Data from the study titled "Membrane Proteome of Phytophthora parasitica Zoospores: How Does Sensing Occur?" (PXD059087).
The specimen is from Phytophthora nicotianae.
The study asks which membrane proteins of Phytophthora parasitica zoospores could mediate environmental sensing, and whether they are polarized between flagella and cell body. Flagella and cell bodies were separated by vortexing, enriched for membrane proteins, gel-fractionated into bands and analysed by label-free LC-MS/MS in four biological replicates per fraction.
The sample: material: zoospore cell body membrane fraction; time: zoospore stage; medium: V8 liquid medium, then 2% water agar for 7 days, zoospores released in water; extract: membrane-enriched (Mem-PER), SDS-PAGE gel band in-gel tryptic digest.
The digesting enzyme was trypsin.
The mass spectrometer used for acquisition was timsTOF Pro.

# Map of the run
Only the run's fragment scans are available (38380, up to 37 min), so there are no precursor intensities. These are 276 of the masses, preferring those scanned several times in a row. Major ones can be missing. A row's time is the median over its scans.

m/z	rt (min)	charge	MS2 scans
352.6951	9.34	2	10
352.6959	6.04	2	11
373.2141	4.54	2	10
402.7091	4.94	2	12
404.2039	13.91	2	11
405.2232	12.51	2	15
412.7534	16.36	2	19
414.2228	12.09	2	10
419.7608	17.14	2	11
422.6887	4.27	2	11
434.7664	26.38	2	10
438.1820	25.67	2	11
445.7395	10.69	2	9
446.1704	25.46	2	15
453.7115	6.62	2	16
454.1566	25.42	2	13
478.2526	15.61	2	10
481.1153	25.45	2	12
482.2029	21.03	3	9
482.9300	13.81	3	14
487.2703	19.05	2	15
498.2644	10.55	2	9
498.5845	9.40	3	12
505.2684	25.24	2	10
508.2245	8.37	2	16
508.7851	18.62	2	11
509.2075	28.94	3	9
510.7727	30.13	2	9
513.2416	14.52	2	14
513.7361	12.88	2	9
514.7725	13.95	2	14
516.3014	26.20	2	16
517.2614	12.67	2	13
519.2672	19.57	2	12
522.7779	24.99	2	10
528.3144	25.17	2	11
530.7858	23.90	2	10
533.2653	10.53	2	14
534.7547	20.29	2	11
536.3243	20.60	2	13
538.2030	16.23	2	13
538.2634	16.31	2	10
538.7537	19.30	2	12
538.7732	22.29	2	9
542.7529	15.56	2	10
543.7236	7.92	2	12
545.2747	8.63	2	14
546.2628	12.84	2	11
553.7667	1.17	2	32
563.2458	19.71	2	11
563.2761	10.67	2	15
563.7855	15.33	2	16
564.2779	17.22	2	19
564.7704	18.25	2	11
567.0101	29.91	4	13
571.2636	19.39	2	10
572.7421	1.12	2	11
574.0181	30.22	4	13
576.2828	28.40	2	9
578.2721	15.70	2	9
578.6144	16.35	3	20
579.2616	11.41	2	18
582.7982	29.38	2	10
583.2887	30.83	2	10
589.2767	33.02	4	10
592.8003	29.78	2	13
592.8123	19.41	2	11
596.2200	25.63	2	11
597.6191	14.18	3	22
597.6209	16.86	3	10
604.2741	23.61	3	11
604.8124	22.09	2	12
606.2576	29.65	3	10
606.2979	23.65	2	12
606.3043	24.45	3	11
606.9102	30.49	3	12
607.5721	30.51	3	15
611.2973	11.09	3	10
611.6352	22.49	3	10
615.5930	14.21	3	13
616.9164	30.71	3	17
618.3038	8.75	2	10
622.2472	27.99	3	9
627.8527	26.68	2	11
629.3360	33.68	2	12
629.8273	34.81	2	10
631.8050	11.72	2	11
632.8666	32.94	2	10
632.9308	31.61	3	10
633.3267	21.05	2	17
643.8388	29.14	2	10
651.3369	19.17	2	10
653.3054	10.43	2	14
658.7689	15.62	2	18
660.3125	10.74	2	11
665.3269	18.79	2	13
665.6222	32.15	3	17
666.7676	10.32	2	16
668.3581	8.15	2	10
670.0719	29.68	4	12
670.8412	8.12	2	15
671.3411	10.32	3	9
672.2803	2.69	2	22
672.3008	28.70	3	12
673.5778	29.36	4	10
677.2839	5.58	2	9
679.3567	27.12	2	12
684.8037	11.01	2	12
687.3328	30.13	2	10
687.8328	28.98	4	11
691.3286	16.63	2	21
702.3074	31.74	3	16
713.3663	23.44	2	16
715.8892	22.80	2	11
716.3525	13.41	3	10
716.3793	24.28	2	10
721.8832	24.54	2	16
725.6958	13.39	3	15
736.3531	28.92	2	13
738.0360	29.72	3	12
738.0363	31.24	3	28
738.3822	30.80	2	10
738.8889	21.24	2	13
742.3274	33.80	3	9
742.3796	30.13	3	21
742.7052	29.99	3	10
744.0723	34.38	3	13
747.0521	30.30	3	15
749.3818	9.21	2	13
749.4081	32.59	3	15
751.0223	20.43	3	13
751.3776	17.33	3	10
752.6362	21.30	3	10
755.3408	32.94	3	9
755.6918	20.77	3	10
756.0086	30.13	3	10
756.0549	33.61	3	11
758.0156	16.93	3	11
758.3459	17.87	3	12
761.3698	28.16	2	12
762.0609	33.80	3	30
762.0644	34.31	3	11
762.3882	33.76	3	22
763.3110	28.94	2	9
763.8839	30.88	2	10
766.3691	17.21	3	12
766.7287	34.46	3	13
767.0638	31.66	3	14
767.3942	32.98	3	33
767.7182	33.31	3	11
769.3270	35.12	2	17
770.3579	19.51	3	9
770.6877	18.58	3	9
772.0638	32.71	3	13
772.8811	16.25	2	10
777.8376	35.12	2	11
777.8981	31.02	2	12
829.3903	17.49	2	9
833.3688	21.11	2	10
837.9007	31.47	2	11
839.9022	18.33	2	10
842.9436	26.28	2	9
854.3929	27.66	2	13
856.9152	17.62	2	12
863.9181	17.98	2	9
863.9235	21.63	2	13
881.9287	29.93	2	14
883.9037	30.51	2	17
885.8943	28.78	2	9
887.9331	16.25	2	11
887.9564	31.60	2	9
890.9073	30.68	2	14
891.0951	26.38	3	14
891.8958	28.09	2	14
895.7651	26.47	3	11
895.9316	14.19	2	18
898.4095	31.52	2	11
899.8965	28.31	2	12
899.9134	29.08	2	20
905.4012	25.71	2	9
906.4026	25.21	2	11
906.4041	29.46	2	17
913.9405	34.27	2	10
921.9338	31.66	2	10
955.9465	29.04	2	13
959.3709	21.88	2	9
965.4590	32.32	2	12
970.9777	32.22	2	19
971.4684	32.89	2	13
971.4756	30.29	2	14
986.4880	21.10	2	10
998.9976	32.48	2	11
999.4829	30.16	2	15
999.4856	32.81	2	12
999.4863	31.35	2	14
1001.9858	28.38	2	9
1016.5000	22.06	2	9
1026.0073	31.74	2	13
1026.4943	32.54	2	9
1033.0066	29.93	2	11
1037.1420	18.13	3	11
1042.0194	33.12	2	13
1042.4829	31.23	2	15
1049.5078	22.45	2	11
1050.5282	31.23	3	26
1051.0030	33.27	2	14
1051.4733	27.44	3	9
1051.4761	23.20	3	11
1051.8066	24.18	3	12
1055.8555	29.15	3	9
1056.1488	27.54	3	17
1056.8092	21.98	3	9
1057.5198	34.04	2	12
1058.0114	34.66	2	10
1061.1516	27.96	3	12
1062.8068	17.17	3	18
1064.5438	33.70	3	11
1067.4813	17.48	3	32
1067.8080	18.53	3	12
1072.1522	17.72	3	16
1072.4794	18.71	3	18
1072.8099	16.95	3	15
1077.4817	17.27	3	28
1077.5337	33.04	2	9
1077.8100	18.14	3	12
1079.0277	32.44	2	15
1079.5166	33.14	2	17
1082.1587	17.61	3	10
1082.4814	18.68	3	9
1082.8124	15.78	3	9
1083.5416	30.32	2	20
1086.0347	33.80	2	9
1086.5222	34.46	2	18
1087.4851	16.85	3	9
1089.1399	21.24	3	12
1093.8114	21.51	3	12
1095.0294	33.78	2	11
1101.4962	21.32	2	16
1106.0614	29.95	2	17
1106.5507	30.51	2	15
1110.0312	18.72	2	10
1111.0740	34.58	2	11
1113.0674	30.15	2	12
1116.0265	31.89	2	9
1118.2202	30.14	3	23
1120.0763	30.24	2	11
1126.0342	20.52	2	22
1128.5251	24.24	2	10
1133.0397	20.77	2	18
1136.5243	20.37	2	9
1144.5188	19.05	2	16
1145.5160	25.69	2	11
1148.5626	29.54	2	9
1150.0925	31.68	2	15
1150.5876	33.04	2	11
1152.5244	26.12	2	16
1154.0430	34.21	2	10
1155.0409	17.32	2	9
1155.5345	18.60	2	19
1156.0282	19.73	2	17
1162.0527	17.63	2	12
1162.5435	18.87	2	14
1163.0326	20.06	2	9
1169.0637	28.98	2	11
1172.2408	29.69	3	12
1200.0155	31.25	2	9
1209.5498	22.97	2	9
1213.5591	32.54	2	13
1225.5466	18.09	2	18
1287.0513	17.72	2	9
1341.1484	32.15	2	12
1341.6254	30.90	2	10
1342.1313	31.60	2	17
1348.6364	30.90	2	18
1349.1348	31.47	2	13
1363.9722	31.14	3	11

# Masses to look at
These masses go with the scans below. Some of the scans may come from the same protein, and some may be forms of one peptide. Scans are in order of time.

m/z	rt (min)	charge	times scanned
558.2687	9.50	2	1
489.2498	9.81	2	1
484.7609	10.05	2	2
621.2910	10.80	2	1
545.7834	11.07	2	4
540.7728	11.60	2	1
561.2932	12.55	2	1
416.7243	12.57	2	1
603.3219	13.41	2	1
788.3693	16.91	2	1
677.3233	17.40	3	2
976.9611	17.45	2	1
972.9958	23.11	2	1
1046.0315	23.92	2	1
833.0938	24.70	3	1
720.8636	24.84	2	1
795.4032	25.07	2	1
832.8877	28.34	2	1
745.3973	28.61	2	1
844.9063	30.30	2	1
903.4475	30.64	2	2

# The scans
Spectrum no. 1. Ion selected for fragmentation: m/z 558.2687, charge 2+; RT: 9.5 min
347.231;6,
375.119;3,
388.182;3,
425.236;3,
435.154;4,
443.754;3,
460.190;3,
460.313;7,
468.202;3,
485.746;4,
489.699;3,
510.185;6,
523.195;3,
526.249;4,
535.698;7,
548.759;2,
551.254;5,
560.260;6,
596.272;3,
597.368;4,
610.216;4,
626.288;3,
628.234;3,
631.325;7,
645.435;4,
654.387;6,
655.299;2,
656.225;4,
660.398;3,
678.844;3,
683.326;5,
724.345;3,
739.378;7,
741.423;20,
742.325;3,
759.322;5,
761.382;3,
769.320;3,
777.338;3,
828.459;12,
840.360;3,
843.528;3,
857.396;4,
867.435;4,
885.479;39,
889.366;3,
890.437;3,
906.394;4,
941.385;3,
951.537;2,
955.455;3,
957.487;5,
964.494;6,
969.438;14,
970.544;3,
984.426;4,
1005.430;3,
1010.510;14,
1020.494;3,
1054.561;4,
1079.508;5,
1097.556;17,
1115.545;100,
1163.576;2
Potential peptides:
1) DDGSSGHISLK: 99%
Protein: Peptidase S74 domain-containing protein (L914_09304, W2NDE0)
Peak annotations:
y3: 347.231
b4: 375.119
y4: 460.313
y5: 597.368
a7: 628.234
y6: 654.387
b7: 656.225
y7: 741.423
b8: 769.320
y8: 828.459
y9: 885.479
b10: 969.438

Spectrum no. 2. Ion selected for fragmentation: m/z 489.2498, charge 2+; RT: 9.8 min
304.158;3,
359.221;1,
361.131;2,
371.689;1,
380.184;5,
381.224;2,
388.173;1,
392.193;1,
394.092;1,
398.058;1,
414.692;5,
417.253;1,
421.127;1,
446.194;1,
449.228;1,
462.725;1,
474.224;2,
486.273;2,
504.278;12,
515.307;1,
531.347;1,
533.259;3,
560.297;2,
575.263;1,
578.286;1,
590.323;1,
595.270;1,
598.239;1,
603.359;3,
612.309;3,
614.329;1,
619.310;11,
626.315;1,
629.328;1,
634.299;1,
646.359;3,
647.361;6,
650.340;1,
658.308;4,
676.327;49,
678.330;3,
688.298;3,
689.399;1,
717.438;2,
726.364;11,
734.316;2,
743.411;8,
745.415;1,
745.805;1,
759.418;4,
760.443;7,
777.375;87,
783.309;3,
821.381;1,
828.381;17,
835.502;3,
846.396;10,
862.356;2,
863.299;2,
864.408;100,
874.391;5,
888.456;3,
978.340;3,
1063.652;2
Potential peptides:
1) ISTGDSIER: 99%
Protein: Peptidase S74 domain-containing protein (L914_09304, W2NDE0)
Peak annotations:
y2: 304.158
y7-18(2+): 380.184
y3: 417.253
b5: 474.224
y4-18: 486.273
y4: 504.278
y5: 619.310
y6-18: 658.308
y6: 676.327
y7: 777.375
y8-18: 846.396
y8: 864.408

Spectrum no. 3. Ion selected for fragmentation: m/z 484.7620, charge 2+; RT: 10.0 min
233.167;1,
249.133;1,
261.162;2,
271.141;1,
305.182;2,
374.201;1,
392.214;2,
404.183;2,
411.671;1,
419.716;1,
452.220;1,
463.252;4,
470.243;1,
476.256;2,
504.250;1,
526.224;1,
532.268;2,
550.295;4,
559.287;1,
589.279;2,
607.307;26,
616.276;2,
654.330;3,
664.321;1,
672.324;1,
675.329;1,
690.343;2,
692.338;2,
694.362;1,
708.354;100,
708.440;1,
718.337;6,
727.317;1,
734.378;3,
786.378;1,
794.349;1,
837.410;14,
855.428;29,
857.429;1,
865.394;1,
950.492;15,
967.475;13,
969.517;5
Potential peptides:
1) LFTGSASTGK: 90%
Protein: Peptidase S74 domain-containing protein (L914_09304, W2NDE0)
Peak annotations:
a2: 233.167
b2: 261.162
y3: 305.182
y4-18: 374.201
y4: 392.214
y5: 463.252
y6-18: 532.268
b6-18: 559.287
y7: 607.307
y8-18: 690.343
y8: 708.354
y9-18: 837.410
y9: 855.428

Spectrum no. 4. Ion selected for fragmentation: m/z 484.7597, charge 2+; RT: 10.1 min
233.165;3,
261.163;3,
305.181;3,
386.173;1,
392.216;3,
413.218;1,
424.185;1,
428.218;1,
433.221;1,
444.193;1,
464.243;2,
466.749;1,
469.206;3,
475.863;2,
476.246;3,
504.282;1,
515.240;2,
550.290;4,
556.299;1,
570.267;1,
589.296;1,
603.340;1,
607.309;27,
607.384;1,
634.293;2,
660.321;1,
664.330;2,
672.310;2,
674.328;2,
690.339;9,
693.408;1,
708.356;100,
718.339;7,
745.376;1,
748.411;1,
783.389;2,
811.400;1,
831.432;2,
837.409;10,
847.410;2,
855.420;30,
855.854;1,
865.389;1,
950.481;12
Same precursor as scan 3 and at about the same time. Shared peaks include that scan's b2, y3, y4, y7, y8 and y9.
Potential peptides:
1) LFTGSASTGK: 99%
Protein: Peptidase S74 domain-containing protein (L914_09304, W2NDE0)
Peak annotations:
a2: 233.165
b2: 261.163
y3: 305.181
y4: 392.216
y9(2+): 428.218
parent-17(2+): 476.246
y6: 550.290
y7-18: 589.296
y7: 607.309
b7: 664.330
y8-18: 690.339
y8: 708.356
y9-18: 837.409
y9: 855.420

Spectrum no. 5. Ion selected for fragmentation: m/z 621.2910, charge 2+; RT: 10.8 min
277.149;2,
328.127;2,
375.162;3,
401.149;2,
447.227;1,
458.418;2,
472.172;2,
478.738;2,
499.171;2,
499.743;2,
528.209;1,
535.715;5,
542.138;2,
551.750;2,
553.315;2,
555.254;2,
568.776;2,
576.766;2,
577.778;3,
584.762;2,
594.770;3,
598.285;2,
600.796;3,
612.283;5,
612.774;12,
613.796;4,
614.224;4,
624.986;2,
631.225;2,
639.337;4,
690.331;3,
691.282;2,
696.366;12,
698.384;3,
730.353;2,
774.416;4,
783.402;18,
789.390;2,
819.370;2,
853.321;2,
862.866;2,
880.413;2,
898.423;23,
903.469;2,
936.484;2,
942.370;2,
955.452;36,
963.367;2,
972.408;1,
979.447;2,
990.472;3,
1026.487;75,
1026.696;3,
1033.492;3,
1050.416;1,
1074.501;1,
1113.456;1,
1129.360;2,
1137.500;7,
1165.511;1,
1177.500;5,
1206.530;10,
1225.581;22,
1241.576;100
Potential peptides:
1) SQAGDSGSYTLR: 99%
Protein: Peptidase S74 domain-containing protein (L914_09304, W2NDE0)
Peak annotations:
b6-18: 528.209
y11-18(2+): 568.776
y11(2+): 577.778
parent-18(2+): 612.283
parent-17(2+): 612.774
y5: 639.337
y6: 696.366
y7: 783.402
b9: 853.321
y8-18: 880.413
y8: 898.423
y9: 955.452
y10: 1026.487
y11-17: 1137.500
parent: 1241.576

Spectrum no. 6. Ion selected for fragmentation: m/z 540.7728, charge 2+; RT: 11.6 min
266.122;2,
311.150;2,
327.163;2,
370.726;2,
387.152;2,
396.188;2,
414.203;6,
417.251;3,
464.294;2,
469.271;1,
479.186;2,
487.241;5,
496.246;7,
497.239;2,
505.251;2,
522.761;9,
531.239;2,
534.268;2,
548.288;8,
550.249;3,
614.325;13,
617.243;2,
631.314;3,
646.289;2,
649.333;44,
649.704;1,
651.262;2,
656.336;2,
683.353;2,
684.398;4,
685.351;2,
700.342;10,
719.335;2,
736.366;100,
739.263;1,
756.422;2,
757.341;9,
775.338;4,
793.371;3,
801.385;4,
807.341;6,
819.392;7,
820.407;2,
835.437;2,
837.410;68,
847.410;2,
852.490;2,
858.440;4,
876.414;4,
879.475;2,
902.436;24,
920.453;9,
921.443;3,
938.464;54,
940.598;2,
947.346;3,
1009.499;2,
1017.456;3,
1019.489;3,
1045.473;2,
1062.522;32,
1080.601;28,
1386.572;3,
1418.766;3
Potential peptides:
1) AATTSTMEIR: 99%
Protein: Peptidase S74 domain-containing protein (L914_09304, W2NDE0)
Peak annotations:
b4-18: 327.163
b5-18: 414.203
y3: 417.251
y9-18(2+): 496.246
y9(2+): 505.251
y4: 548.288
y5-18: 631.314
b7-18: 646.289
y5: 649.333
y6-17: 719.335
y6: 736.366
b8-18: 775.338
y7-18: 819.392
y7: 837.410
y8-18: 920.453
y8-17: 921.443
y8: 938.464
y9: 1009.499

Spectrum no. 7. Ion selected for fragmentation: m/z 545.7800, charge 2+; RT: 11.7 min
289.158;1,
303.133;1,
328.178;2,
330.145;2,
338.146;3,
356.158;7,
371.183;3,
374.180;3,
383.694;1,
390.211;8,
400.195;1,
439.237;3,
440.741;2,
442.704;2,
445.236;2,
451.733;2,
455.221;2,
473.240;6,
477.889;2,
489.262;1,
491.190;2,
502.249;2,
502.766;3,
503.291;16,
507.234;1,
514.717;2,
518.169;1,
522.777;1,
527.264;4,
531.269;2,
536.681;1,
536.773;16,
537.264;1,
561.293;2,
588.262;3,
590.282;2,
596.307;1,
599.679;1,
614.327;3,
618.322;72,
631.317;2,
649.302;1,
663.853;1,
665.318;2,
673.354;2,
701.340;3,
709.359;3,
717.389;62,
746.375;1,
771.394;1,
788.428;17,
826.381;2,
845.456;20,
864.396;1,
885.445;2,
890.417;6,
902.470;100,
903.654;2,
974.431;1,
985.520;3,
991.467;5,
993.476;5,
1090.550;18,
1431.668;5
Potential peptides:
1) STGGAVDITGGR: 99%
Protein: Peptidase S74 domain-containing protein (L914_09304, W2NDE0)
Peak annotations:
y3: 289.158
b4: 303.133
b5-18: 356.158
y4: 390.211
y10(2+): 451.733
b6-18: 455.221
b6: 473.240
y5: 503.291
parent-18(2+): 536.773
parent-17(2+): 537.264
b7: 588.262
y6: 618.322
a8: 673.354
b8: 701.340
y7: 717.389
y8-17: 771.394
y8: 788.428
y9: 845.456
y10-17: 885.445
y10: 902.470
y11-18: 985.520
parent: 1090.550

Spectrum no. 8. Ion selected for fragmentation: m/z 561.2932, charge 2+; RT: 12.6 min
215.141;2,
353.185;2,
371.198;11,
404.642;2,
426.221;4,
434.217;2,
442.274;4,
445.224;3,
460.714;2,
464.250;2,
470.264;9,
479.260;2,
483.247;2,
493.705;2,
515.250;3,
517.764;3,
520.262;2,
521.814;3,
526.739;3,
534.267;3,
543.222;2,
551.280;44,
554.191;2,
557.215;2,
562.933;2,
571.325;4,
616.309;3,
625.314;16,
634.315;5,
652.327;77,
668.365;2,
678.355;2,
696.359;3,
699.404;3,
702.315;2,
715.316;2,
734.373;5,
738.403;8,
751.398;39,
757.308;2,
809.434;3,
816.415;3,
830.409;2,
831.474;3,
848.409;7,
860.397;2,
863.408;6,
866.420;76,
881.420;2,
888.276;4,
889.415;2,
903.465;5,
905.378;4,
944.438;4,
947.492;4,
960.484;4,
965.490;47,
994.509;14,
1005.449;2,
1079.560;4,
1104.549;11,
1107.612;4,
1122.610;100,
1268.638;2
Potential peptides:
1) GVVDVTSTSTR: 99%
Protein: Peptidase S74 domain-containing protein (L914_09304, W2NDE0)
Peak annotations:
b4-18: 353.185
b4: 371.198
y4: 464.250
b5: 470.264
y9(2+): 483.247
y5: 551.280
y6-18: 634.315
y6: 652.327
y7-17: 734.373
y7: 751.398
y8-18: 848.409
y8: 866.420
y9-18: 947.492
y9: 965.490

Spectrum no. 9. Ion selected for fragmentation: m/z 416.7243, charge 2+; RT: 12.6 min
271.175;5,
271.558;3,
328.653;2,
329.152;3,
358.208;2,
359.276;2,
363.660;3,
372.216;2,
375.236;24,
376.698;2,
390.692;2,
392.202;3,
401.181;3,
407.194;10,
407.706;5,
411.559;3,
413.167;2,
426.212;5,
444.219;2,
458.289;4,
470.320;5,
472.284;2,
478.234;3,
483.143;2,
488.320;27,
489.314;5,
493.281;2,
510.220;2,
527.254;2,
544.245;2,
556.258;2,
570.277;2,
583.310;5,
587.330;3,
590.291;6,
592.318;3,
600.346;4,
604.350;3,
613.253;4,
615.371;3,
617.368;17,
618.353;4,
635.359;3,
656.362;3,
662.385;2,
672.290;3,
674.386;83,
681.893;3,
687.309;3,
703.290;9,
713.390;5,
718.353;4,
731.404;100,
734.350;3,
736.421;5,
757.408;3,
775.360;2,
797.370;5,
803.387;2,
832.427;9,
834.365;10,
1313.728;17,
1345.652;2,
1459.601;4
Potential peptides:
1) TGGELSLR: 90%
Protein: Peptidase S74 domain-containing protein (L914_09304, W2NDE0)
Peak annotations:
y2-17: 271.175
y3-17: 358.208
y3: 375.236
y4: 488.320
b6-18: 527.254
y5: 617.368
y6: 674.386
y7-18: 713.390
y7: 731.404

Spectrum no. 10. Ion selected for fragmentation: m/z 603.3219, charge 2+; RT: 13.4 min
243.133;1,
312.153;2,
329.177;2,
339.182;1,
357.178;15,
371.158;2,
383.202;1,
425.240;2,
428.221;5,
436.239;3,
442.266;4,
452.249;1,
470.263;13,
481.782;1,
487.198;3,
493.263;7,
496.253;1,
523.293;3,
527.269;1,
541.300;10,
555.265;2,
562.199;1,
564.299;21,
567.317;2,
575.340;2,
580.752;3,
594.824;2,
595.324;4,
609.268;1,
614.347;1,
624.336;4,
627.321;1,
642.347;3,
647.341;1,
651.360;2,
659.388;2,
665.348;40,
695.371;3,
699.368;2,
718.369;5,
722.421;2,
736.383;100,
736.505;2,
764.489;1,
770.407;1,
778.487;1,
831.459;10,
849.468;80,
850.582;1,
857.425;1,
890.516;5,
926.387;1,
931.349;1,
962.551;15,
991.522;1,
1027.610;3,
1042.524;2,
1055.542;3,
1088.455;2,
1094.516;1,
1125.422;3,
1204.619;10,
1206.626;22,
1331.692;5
Potential peptides:
1) GGEILATAGSTTK: 99%
Protein: Peptidase S74 domain-containing protein (L914_09304, W2NDE0)
Peak annotations:
internal EI: 243.133
b4: 357.178
y9(2+): 425.240
y4: 436.239
a5: 442.266
b5-18: 452.249
b5: 470.263
y10(2+): 481.782
y5: 493.263
b6-18: 523.293
b6: 541.300
y6: 564.299
b7-18: 624.336
b7: 642.347
y7-18: 647.341
y7: 665.348
b8-18: 695.371
y8-18: 718.369
y8: 736.383
b9: 770.407
y9-18: 831.459
y9: 849.468
y10: 962.551

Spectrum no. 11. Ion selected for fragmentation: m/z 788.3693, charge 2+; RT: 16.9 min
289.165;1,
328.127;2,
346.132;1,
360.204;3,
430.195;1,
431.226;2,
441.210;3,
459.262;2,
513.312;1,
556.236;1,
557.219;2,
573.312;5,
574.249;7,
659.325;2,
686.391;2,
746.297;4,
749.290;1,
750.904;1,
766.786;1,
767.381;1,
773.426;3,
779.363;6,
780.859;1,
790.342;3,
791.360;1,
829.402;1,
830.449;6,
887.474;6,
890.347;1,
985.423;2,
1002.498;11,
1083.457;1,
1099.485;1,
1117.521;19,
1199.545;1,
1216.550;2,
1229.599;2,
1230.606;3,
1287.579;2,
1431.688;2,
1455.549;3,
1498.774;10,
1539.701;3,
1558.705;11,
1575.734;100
Potential peptides:
1) GSNSLDN[Deamidated]GGSINVAGGR: 99%
Protein: Peptidase S74 domain-containing protein (L914_09304, W2NDE0)
Peak annotations:
y3: 289.165
b4-18: 328.127
b4: 346.132
y4: 360.204
internal NSLD: 430.195
b5-18: 441.210
y5: 459.262
b6-18: 556.236
b6-17: 557.219
y6: 573.312
b6: 574.249
y14(2+): 659.325
y7: 686.391
b8: 746.297
y8: 773.426
parent-18(2+): 779.363
y9: 830.449
y10: 887.474
b10: 890.347
b11-18: 985.423
y11: 1002.498
b12-18: 1099.485
y12: 1117.521
b13: 1216.550
y13: 1230.606
b14: 1287.579
y15: 1431.688
parent: 1575.734

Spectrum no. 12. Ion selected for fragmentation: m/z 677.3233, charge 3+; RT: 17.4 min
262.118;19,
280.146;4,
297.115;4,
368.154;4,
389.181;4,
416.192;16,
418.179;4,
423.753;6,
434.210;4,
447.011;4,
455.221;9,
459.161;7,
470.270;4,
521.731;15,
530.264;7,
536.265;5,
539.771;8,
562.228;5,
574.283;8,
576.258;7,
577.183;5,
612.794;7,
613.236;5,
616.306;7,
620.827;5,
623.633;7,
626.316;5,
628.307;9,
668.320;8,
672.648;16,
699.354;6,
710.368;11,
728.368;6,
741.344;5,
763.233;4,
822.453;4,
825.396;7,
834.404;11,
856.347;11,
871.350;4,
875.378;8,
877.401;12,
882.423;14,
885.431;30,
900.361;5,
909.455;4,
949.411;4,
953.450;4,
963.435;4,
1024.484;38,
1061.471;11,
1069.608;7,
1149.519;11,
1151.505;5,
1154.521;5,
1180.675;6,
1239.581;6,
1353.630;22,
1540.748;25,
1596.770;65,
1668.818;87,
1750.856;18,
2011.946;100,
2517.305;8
Potential peptides:
1) FNTAGSDVTIAAGDGVHQNR: 90%
Protein: Peptidase S74 domain-containing protein (L914_09304, W2NDE0)
Peak annotations:
b2: 262.118
b4-18: 416.192
b4: 434.210
y4-18: 536.265
y19(3+): 628.307
y6: 710.368
y7: 825.396
y17(2+): 834.404
b9-18: 875.378
y8: 882.423
y9: 953.450
y10: 1024.484
y16: 1596.770
y18-18: 1750.856

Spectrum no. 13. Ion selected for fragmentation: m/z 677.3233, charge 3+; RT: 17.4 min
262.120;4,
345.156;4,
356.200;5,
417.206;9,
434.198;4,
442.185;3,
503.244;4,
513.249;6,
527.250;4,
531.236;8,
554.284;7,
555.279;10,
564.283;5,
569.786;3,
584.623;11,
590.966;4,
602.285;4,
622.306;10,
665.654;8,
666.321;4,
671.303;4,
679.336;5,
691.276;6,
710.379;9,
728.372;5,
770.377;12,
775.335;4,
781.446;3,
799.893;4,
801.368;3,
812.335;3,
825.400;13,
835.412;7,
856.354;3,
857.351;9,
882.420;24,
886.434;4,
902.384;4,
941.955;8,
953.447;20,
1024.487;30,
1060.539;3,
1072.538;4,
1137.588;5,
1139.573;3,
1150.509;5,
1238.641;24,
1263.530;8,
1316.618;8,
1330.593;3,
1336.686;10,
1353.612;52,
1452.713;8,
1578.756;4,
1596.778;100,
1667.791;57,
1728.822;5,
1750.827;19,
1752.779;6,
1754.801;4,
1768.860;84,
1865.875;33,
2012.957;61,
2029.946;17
Same precursor as scan 12 and at about the same time. Recurring here: scan 12's b2, y6, y7, y8, y9, y10 and y16.
Potential peptides:
1) FNTAGSDVTIAAGDGVHQNR: 99%
Protein: Peptidase S74 domain-containing protein (L914_09304, W2NDE0)
Peak annotations:
b2: 262.120
b3-18: 345.156
b4: 434.198
y4: 554.284
y6: 710.379
y15(2+): 770.377
b8-17: 775.335
y7: 825.400
y8: 882.420
y19(2+): 941.955
y9: 953.447
y10: 1024.487
y11: 1137.588
y12: 1238.641
y14: 1452.713
y16-18: 1578.756
y16: 1596.778
y17: 1667.791
y18-18: 1750.827
y18: 1768.860
y19-17: 1865.875

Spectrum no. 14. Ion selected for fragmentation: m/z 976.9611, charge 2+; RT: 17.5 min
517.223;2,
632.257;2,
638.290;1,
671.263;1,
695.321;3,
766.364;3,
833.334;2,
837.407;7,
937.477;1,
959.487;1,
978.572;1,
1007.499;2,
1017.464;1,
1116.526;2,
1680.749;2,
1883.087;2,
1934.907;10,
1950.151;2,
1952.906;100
Potential peptides:
1) TGDSGVDGGSIAVAAGSSSETK: 90%
Protein: Peptidase S74 domain-containing protein (L914_09304, W2NDE0)
Peak annotations:
b6: 517.223
b7: 632.257
y6: 638.290
b8-18: 671.263
y7: 695.321
y8: 766.364
b10: 833.334
y9: 837.407
y11: 1007.499
b12: 1017.464
b13: 1116.526

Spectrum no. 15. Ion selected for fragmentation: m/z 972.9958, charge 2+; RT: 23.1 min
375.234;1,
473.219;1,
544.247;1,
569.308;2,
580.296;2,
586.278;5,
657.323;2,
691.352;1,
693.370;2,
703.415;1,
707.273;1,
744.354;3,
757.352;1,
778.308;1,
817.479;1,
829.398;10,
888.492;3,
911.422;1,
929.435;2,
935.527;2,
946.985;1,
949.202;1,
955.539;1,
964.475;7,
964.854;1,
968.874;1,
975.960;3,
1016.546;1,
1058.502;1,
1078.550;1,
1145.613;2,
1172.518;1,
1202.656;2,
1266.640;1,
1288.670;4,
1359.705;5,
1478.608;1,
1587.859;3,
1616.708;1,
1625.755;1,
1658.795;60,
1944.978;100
Potential peptides:
1) SGDVNIASGGAQANSGAISIR: 90%
Protein: Peptidase S74 domain-containing protein (L914_09304, W2NDE0)
Peak annotations:
y3: 375.234
b6: 586.278
b7: 657.323
y7: 703.415
b8: 744.354
y9: 888.492
b11-18: 911.422
b11: 929.435
parent-17(2+): 964.475
y10: 1016.546
y14: 1288.670
y15: 1359.705
parent: 1944.978

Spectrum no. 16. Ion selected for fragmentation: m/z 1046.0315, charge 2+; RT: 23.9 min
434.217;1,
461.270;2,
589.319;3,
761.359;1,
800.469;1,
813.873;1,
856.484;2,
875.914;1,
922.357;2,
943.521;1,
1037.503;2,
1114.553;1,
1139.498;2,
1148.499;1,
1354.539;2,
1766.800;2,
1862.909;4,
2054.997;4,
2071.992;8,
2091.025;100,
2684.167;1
Potential peptides:
1) VEISTGSSTDGNSGPIQLSGGK: 90%
Protein: Peptidase S74 domain-containing protein (L914_09304, W2NDE0)
Peak annotations:
y5: 461.270
y6: 589.319
b8: 761.359
y9: 856.484
y10: 943.521
parent-17(2+): 1037.503
b12: 1148.499
y20: 1862.909

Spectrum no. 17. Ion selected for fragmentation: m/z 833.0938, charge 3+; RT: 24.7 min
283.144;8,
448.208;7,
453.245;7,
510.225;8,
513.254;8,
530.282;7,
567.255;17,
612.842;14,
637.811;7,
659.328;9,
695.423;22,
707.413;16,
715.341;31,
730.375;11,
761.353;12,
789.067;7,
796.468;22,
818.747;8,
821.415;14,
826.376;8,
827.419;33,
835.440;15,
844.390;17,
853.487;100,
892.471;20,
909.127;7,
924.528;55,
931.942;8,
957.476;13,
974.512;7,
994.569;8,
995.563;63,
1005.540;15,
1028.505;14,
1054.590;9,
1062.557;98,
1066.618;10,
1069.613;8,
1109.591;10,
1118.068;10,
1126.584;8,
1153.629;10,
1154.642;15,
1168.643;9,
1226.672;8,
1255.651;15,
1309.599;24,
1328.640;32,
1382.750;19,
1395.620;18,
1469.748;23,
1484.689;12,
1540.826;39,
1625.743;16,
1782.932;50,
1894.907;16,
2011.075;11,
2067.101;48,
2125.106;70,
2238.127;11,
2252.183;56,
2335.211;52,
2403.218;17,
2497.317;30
Potential peptides:
1) GSTQGGNIEIASGTASAAAGTGGHLALK: 99%
Protein: Peptidase S74 domain-containing protein (L914_09304, W2NDE0)
Peak annotations:
y14(2+): 612.842
y7: 695.423
b8: 715.341
y8: 796.468
b9-18: 826.376
parent-17(3+): 827.419
b9: 844.390
y9: 853.487
y10: 924.528
b10: 957.476
y11: 995.563
y22(2+): 1005.540
b11: 1028.505
y24(2+): 1062.557
y12: 1066.618
y25-17(2+): 1118.068
y25(2+): 1126.584
y13: 1153.629
y16: 1382.750
y17: 1469.748
b17-18: 1484.689
y18: 1540.826
y20: 1782.932
y23: 2067.101
y25: 2252.183
y26-18: 2335.211

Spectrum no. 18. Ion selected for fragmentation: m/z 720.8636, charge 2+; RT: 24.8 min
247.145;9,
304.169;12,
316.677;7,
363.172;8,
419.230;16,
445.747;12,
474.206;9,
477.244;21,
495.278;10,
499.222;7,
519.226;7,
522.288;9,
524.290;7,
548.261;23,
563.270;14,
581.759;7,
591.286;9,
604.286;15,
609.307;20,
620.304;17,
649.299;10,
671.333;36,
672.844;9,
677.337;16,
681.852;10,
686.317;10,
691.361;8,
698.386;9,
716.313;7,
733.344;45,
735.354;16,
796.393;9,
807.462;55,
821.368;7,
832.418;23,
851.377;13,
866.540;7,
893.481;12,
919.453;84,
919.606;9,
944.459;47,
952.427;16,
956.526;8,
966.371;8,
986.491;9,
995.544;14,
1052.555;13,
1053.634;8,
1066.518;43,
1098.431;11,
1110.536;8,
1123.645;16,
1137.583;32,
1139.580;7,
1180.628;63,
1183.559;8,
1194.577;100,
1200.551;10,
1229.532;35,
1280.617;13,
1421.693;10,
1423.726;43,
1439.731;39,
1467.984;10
Potential peptides:
1) VFGAFSVNAESGQK: 99%
Protein: Peptidase S74 domain-containing protein (L914_09304, W2NDE0)
Peak annotations:
b2: 247.145
b3: 304.169
y4: 419.230
y5: 548.261
b6-18: 591.286
b6: 609.307
y13(2+): 671.333
y7-17: 716.313
y7: 733.344
y8: 832.418
y9: 919.453
y10: 1066.518
y12: 1194.577

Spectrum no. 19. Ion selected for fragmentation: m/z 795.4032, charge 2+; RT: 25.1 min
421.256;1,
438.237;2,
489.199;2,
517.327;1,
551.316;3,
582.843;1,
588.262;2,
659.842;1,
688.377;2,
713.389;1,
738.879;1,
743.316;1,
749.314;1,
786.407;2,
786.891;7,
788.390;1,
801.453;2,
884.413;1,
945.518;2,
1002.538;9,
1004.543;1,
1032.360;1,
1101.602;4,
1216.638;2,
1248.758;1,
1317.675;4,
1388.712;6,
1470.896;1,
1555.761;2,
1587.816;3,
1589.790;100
Potential peptides:
1) NSATDVGGSIHLFSGK: 99%
Protein: Peptidase S74 domain-containing protein (L914_09304, W2NDE0)
Peak annotations:
y4: 438.237
b5: 489.199
y5: 551.316
b6: 588.262
y6: 688.377
parent-18(2+): 786.407
parent-17(2+): 786.891
y7: 801.453
b10-18: 884.413
y9: 945.518
y10: 1002.538
y11: 1101.602
y12: 1216.638
y13: 1317.675
y14: 1388.712
parent: 1589.790

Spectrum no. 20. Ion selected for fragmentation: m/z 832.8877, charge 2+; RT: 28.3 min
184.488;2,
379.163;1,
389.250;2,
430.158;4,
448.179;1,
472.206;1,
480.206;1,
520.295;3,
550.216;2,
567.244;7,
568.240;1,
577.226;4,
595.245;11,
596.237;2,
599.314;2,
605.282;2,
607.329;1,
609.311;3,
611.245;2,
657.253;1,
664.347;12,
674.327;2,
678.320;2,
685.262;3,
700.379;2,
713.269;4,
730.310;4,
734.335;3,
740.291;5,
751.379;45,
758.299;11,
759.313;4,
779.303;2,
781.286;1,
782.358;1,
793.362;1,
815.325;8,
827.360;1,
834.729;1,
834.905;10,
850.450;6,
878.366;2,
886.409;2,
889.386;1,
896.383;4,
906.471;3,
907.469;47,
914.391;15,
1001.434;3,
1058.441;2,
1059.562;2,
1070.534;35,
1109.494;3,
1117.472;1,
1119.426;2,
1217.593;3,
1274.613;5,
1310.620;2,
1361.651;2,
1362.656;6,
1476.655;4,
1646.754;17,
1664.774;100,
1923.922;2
Potential peptides:
1) TSDSGFYGVSGSMITR: 99%
Protein: Peptidase S74 domain-containing protein (L914_09304, W2NDE0)
Peak annotations:
y3: 389.250
b5-18: 430.158
y4: 520.295
a6: 567.244
b6-18: 577.226
b6: 595.245
y5: 607.329
y11(2+): 609.311
y6: 664.347
a7: 730.310
b7-18: 740.291
y7: 751.379
b7: 758.299
y15(2+): 782.358
b8: 815.325
y8: 850.450
b9-18: 896.383
y9: 907.469
b9: 914.391
b10: 1001.434
b11: 1058.441
y10: 1070.534
y11: 1217.593
y12: 1274.613
y13: 1361.651
y14: 1476.655
parent: 1664.774

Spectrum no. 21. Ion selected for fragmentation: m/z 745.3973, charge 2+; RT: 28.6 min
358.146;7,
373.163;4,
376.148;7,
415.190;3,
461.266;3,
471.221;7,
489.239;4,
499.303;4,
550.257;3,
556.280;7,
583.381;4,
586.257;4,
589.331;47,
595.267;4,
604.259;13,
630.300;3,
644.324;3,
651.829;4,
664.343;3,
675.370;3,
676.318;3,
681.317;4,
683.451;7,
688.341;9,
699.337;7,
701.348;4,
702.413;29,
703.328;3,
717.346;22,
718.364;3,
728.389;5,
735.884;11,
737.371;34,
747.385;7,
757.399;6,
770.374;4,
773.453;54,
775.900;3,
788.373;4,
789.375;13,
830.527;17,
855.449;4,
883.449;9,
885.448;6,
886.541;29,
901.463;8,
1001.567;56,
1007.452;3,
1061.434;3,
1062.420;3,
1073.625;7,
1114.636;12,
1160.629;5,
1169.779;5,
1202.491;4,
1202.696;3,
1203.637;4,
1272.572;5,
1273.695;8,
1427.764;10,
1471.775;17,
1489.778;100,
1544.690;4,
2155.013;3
Potential peptides:
1) GSSGSIDIAIGNSLAK: 90%
Protein: Peptidase S74 domain-containing protein (L914_09304, W2NDE0)
Peak annotations:
b5: 376.148
b6-18: 471.221
b6: 489.239
b7-18: 586.257
y6: 589.331
b7: 604.259
b8-18: 699.337
y7: 702.413
b8: 717.346
b9-18: 770.374
y8: 773.453
b9: 788.373
b10-18: 883.449
y9: 886.541
b10: 901.463
y10: 1001.567
y11: 1114.636

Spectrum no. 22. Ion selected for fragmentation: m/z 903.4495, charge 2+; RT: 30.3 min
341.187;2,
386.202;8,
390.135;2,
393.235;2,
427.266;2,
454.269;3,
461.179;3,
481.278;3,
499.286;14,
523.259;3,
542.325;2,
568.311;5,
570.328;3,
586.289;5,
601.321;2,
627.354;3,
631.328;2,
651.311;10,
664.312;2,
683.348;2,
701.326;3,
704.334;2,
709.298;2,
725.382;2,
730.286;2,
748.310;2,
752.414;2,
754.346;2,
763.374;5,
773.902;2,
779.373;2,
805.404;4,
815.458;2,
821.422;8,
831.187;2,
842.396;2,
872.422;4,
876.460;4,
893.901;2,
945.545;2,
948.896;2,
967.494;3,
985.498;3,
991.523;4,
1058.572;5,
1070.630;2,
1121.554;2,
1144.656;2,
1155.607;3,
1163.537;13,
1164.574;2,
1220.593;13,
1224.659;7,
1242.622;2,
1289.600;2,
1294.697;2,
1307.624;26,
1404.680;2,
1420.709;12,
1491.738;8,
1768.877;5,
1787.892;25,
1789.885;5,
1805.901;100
Potential peptides:
1) GGTVAISGGDGLGIQNFDK: 99%
Protein: Peptidase S74 domain-containing protein (L914_09304, W2NDE0)
Peak annotations:
b5: 386.202
b6-18: 481.278
b6: 499.286
y4: 523.259
b7-18: 568.311
y5: 651.311
y7: 821.422
b11: 872.422
b12-18: 967.494
b12: 985.498
y9: 991.523
b14: 1155.607
y12: 1220.593
y13-18: 1289.600
y13: 1307.624
y14: 1420.709
y15: 1491.738
parent: 1805.901

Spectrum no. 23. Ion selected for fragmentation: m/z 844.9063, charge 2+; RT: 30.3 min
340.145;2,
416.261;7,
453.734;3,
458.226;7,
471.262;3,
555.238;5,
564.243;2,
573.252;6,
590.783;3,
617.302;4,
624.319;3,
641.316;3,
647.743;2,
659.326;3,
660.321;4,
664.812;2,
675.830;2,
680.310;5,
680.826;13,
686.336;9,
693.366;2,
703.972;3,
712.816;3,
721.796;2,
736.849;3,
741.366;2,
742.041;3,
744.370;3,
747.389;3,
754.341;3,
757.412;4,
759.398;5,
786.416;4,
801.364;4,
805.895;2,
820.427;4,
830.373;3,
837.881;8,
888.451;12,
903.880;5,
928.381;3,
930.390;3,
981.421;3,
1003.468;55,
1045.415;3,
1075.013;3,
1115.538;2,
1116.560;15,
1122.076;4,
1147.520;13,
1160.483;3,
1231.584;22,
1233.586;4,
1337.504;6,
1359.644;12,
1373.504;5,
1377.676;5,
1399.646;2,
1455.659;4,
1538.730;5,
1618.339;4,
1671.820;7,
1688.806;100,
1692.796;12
Potential peptides:
1) TDIQDIDEDDILQR: 99%
Protein: Peptidase S74 domain-containing protein (L914_09304, W2NDE0)
Peak annotations:
y3: 416.261
b4: 458.226
b5-18: 555.238
b5: 573.252
b6: 686.336
y6: 759.398
b7: 801.364
y7: 888.451
b8: 930.390
y8: 1003.468
b9: 1045.415
y9: 1116.560
y10: 1231.584
y11: 1359.644
parent: 1688.806

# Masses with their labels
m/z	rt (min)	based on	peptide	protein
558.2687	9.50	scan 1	DDGSSGHISLK	Peptidase S74 domain-containing protein (W2NDE0)
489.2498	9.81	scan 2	ISTGDSIER	Peptidase S74 domain-containing protein (W2NDE0)
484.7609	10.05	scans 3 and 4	LFTGSASTGK	Peptidase S74 domain-containing protein (W2NDE0)
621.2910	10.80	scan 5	SQAGDSGSYTLR	Peptidase S74 domain-containing protein (W2NDE0)
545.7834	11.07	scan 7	STGGAVDITGGR	Peptidase S74 domain-containing protein (W2NDE0)
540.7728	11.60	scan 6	AATTSTMEIR	Peptidase S74 domain-containing protein (W2NDE0)
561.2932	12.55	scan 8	GVVDVTSTSTR	Peptidase S74 domain-containing protein (W2NDE0)
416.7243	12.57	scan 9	TGGELSLR	Peptidase S74 domain-containing protein (W2NDE0)
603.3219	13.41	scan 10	GGEILATAGSTTK	Peptidase S74 domain-containing protein (W2NDE0)
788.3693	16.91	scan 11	GSNSLDN[Deamidated]GGSINVAGGR	Peptidase S74 domain-containing protein (W2NDE0)
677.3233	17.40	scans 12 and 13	FNTAGSDVTIAAGDGVHQNR	Peptidase S74 domain-containing protein (W2NDE0)
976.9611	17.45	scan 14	TGDSGVDGGSIAVAAGSSSETK	Peptidase S74 domain-containing protein (W2NDE0)
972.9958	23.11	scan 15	SGDVNIASGGAQANSGAISIR	Peptidase S74 domain-containing protein (W2NDE0)
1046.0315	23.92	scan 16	VEISTGSSTDGNSGPIQLSGGK	Peptidase S74 domain-containing protein (W2NDE0)
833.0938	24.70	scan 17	GSTQGGNIEIASGTASAAAGTGGHLALK	Peptidase S74 domain-containing protein (W2NDE0)
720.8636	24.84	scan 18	VFGAFSVNAESGQK	Peptidase S74 domain-containing protein (W2NDE0)
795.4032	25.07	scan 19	NSATDVGGSIHLFSGK	Peptidase S74 domain-containing protein (W2NDE0)
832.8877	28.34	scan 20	TSDSGFYGVSGSMITR	Peptidase S74 domain-containing protein (W2NDE0)
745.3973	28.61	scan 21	GSSGSIDIAIGNSLAK	Peptidase S74 domain-containing protein (W2NDE0)
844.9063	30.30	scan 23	TDIQDIDEDDILQR	Peptidase S74 domain-containing protein (W2NDE0)
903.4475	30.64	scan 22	GGTVAISGGDGLGIQNFDK	Peptidase S74 domain-containing protein (W2NDE0)

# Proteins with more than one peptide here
- Scans 1, 2, 3, 4, 5, 6, 7, 8, 9, 10, 11, 12, 13, 14, 15, 16, 17, 18, 19, 20, 21, 22 and 23: 21 peptides of Peptidase S74 domain-containing protein (L914_09304, W2NDE0). These scans cover residues 240-259, 262-280, 481-493, 597-618, 1074-1090, 1669-1680, 1748-1763, 1767-1778, 1785-1800, 1947-1962, 1988-1996, 2421-2431, 2729-2750, 2795-2802, 2859-2868, 3084-3111, 3141-3150, 3207-3220, 3349-3369 and 3456-3480 of its 3765 residues.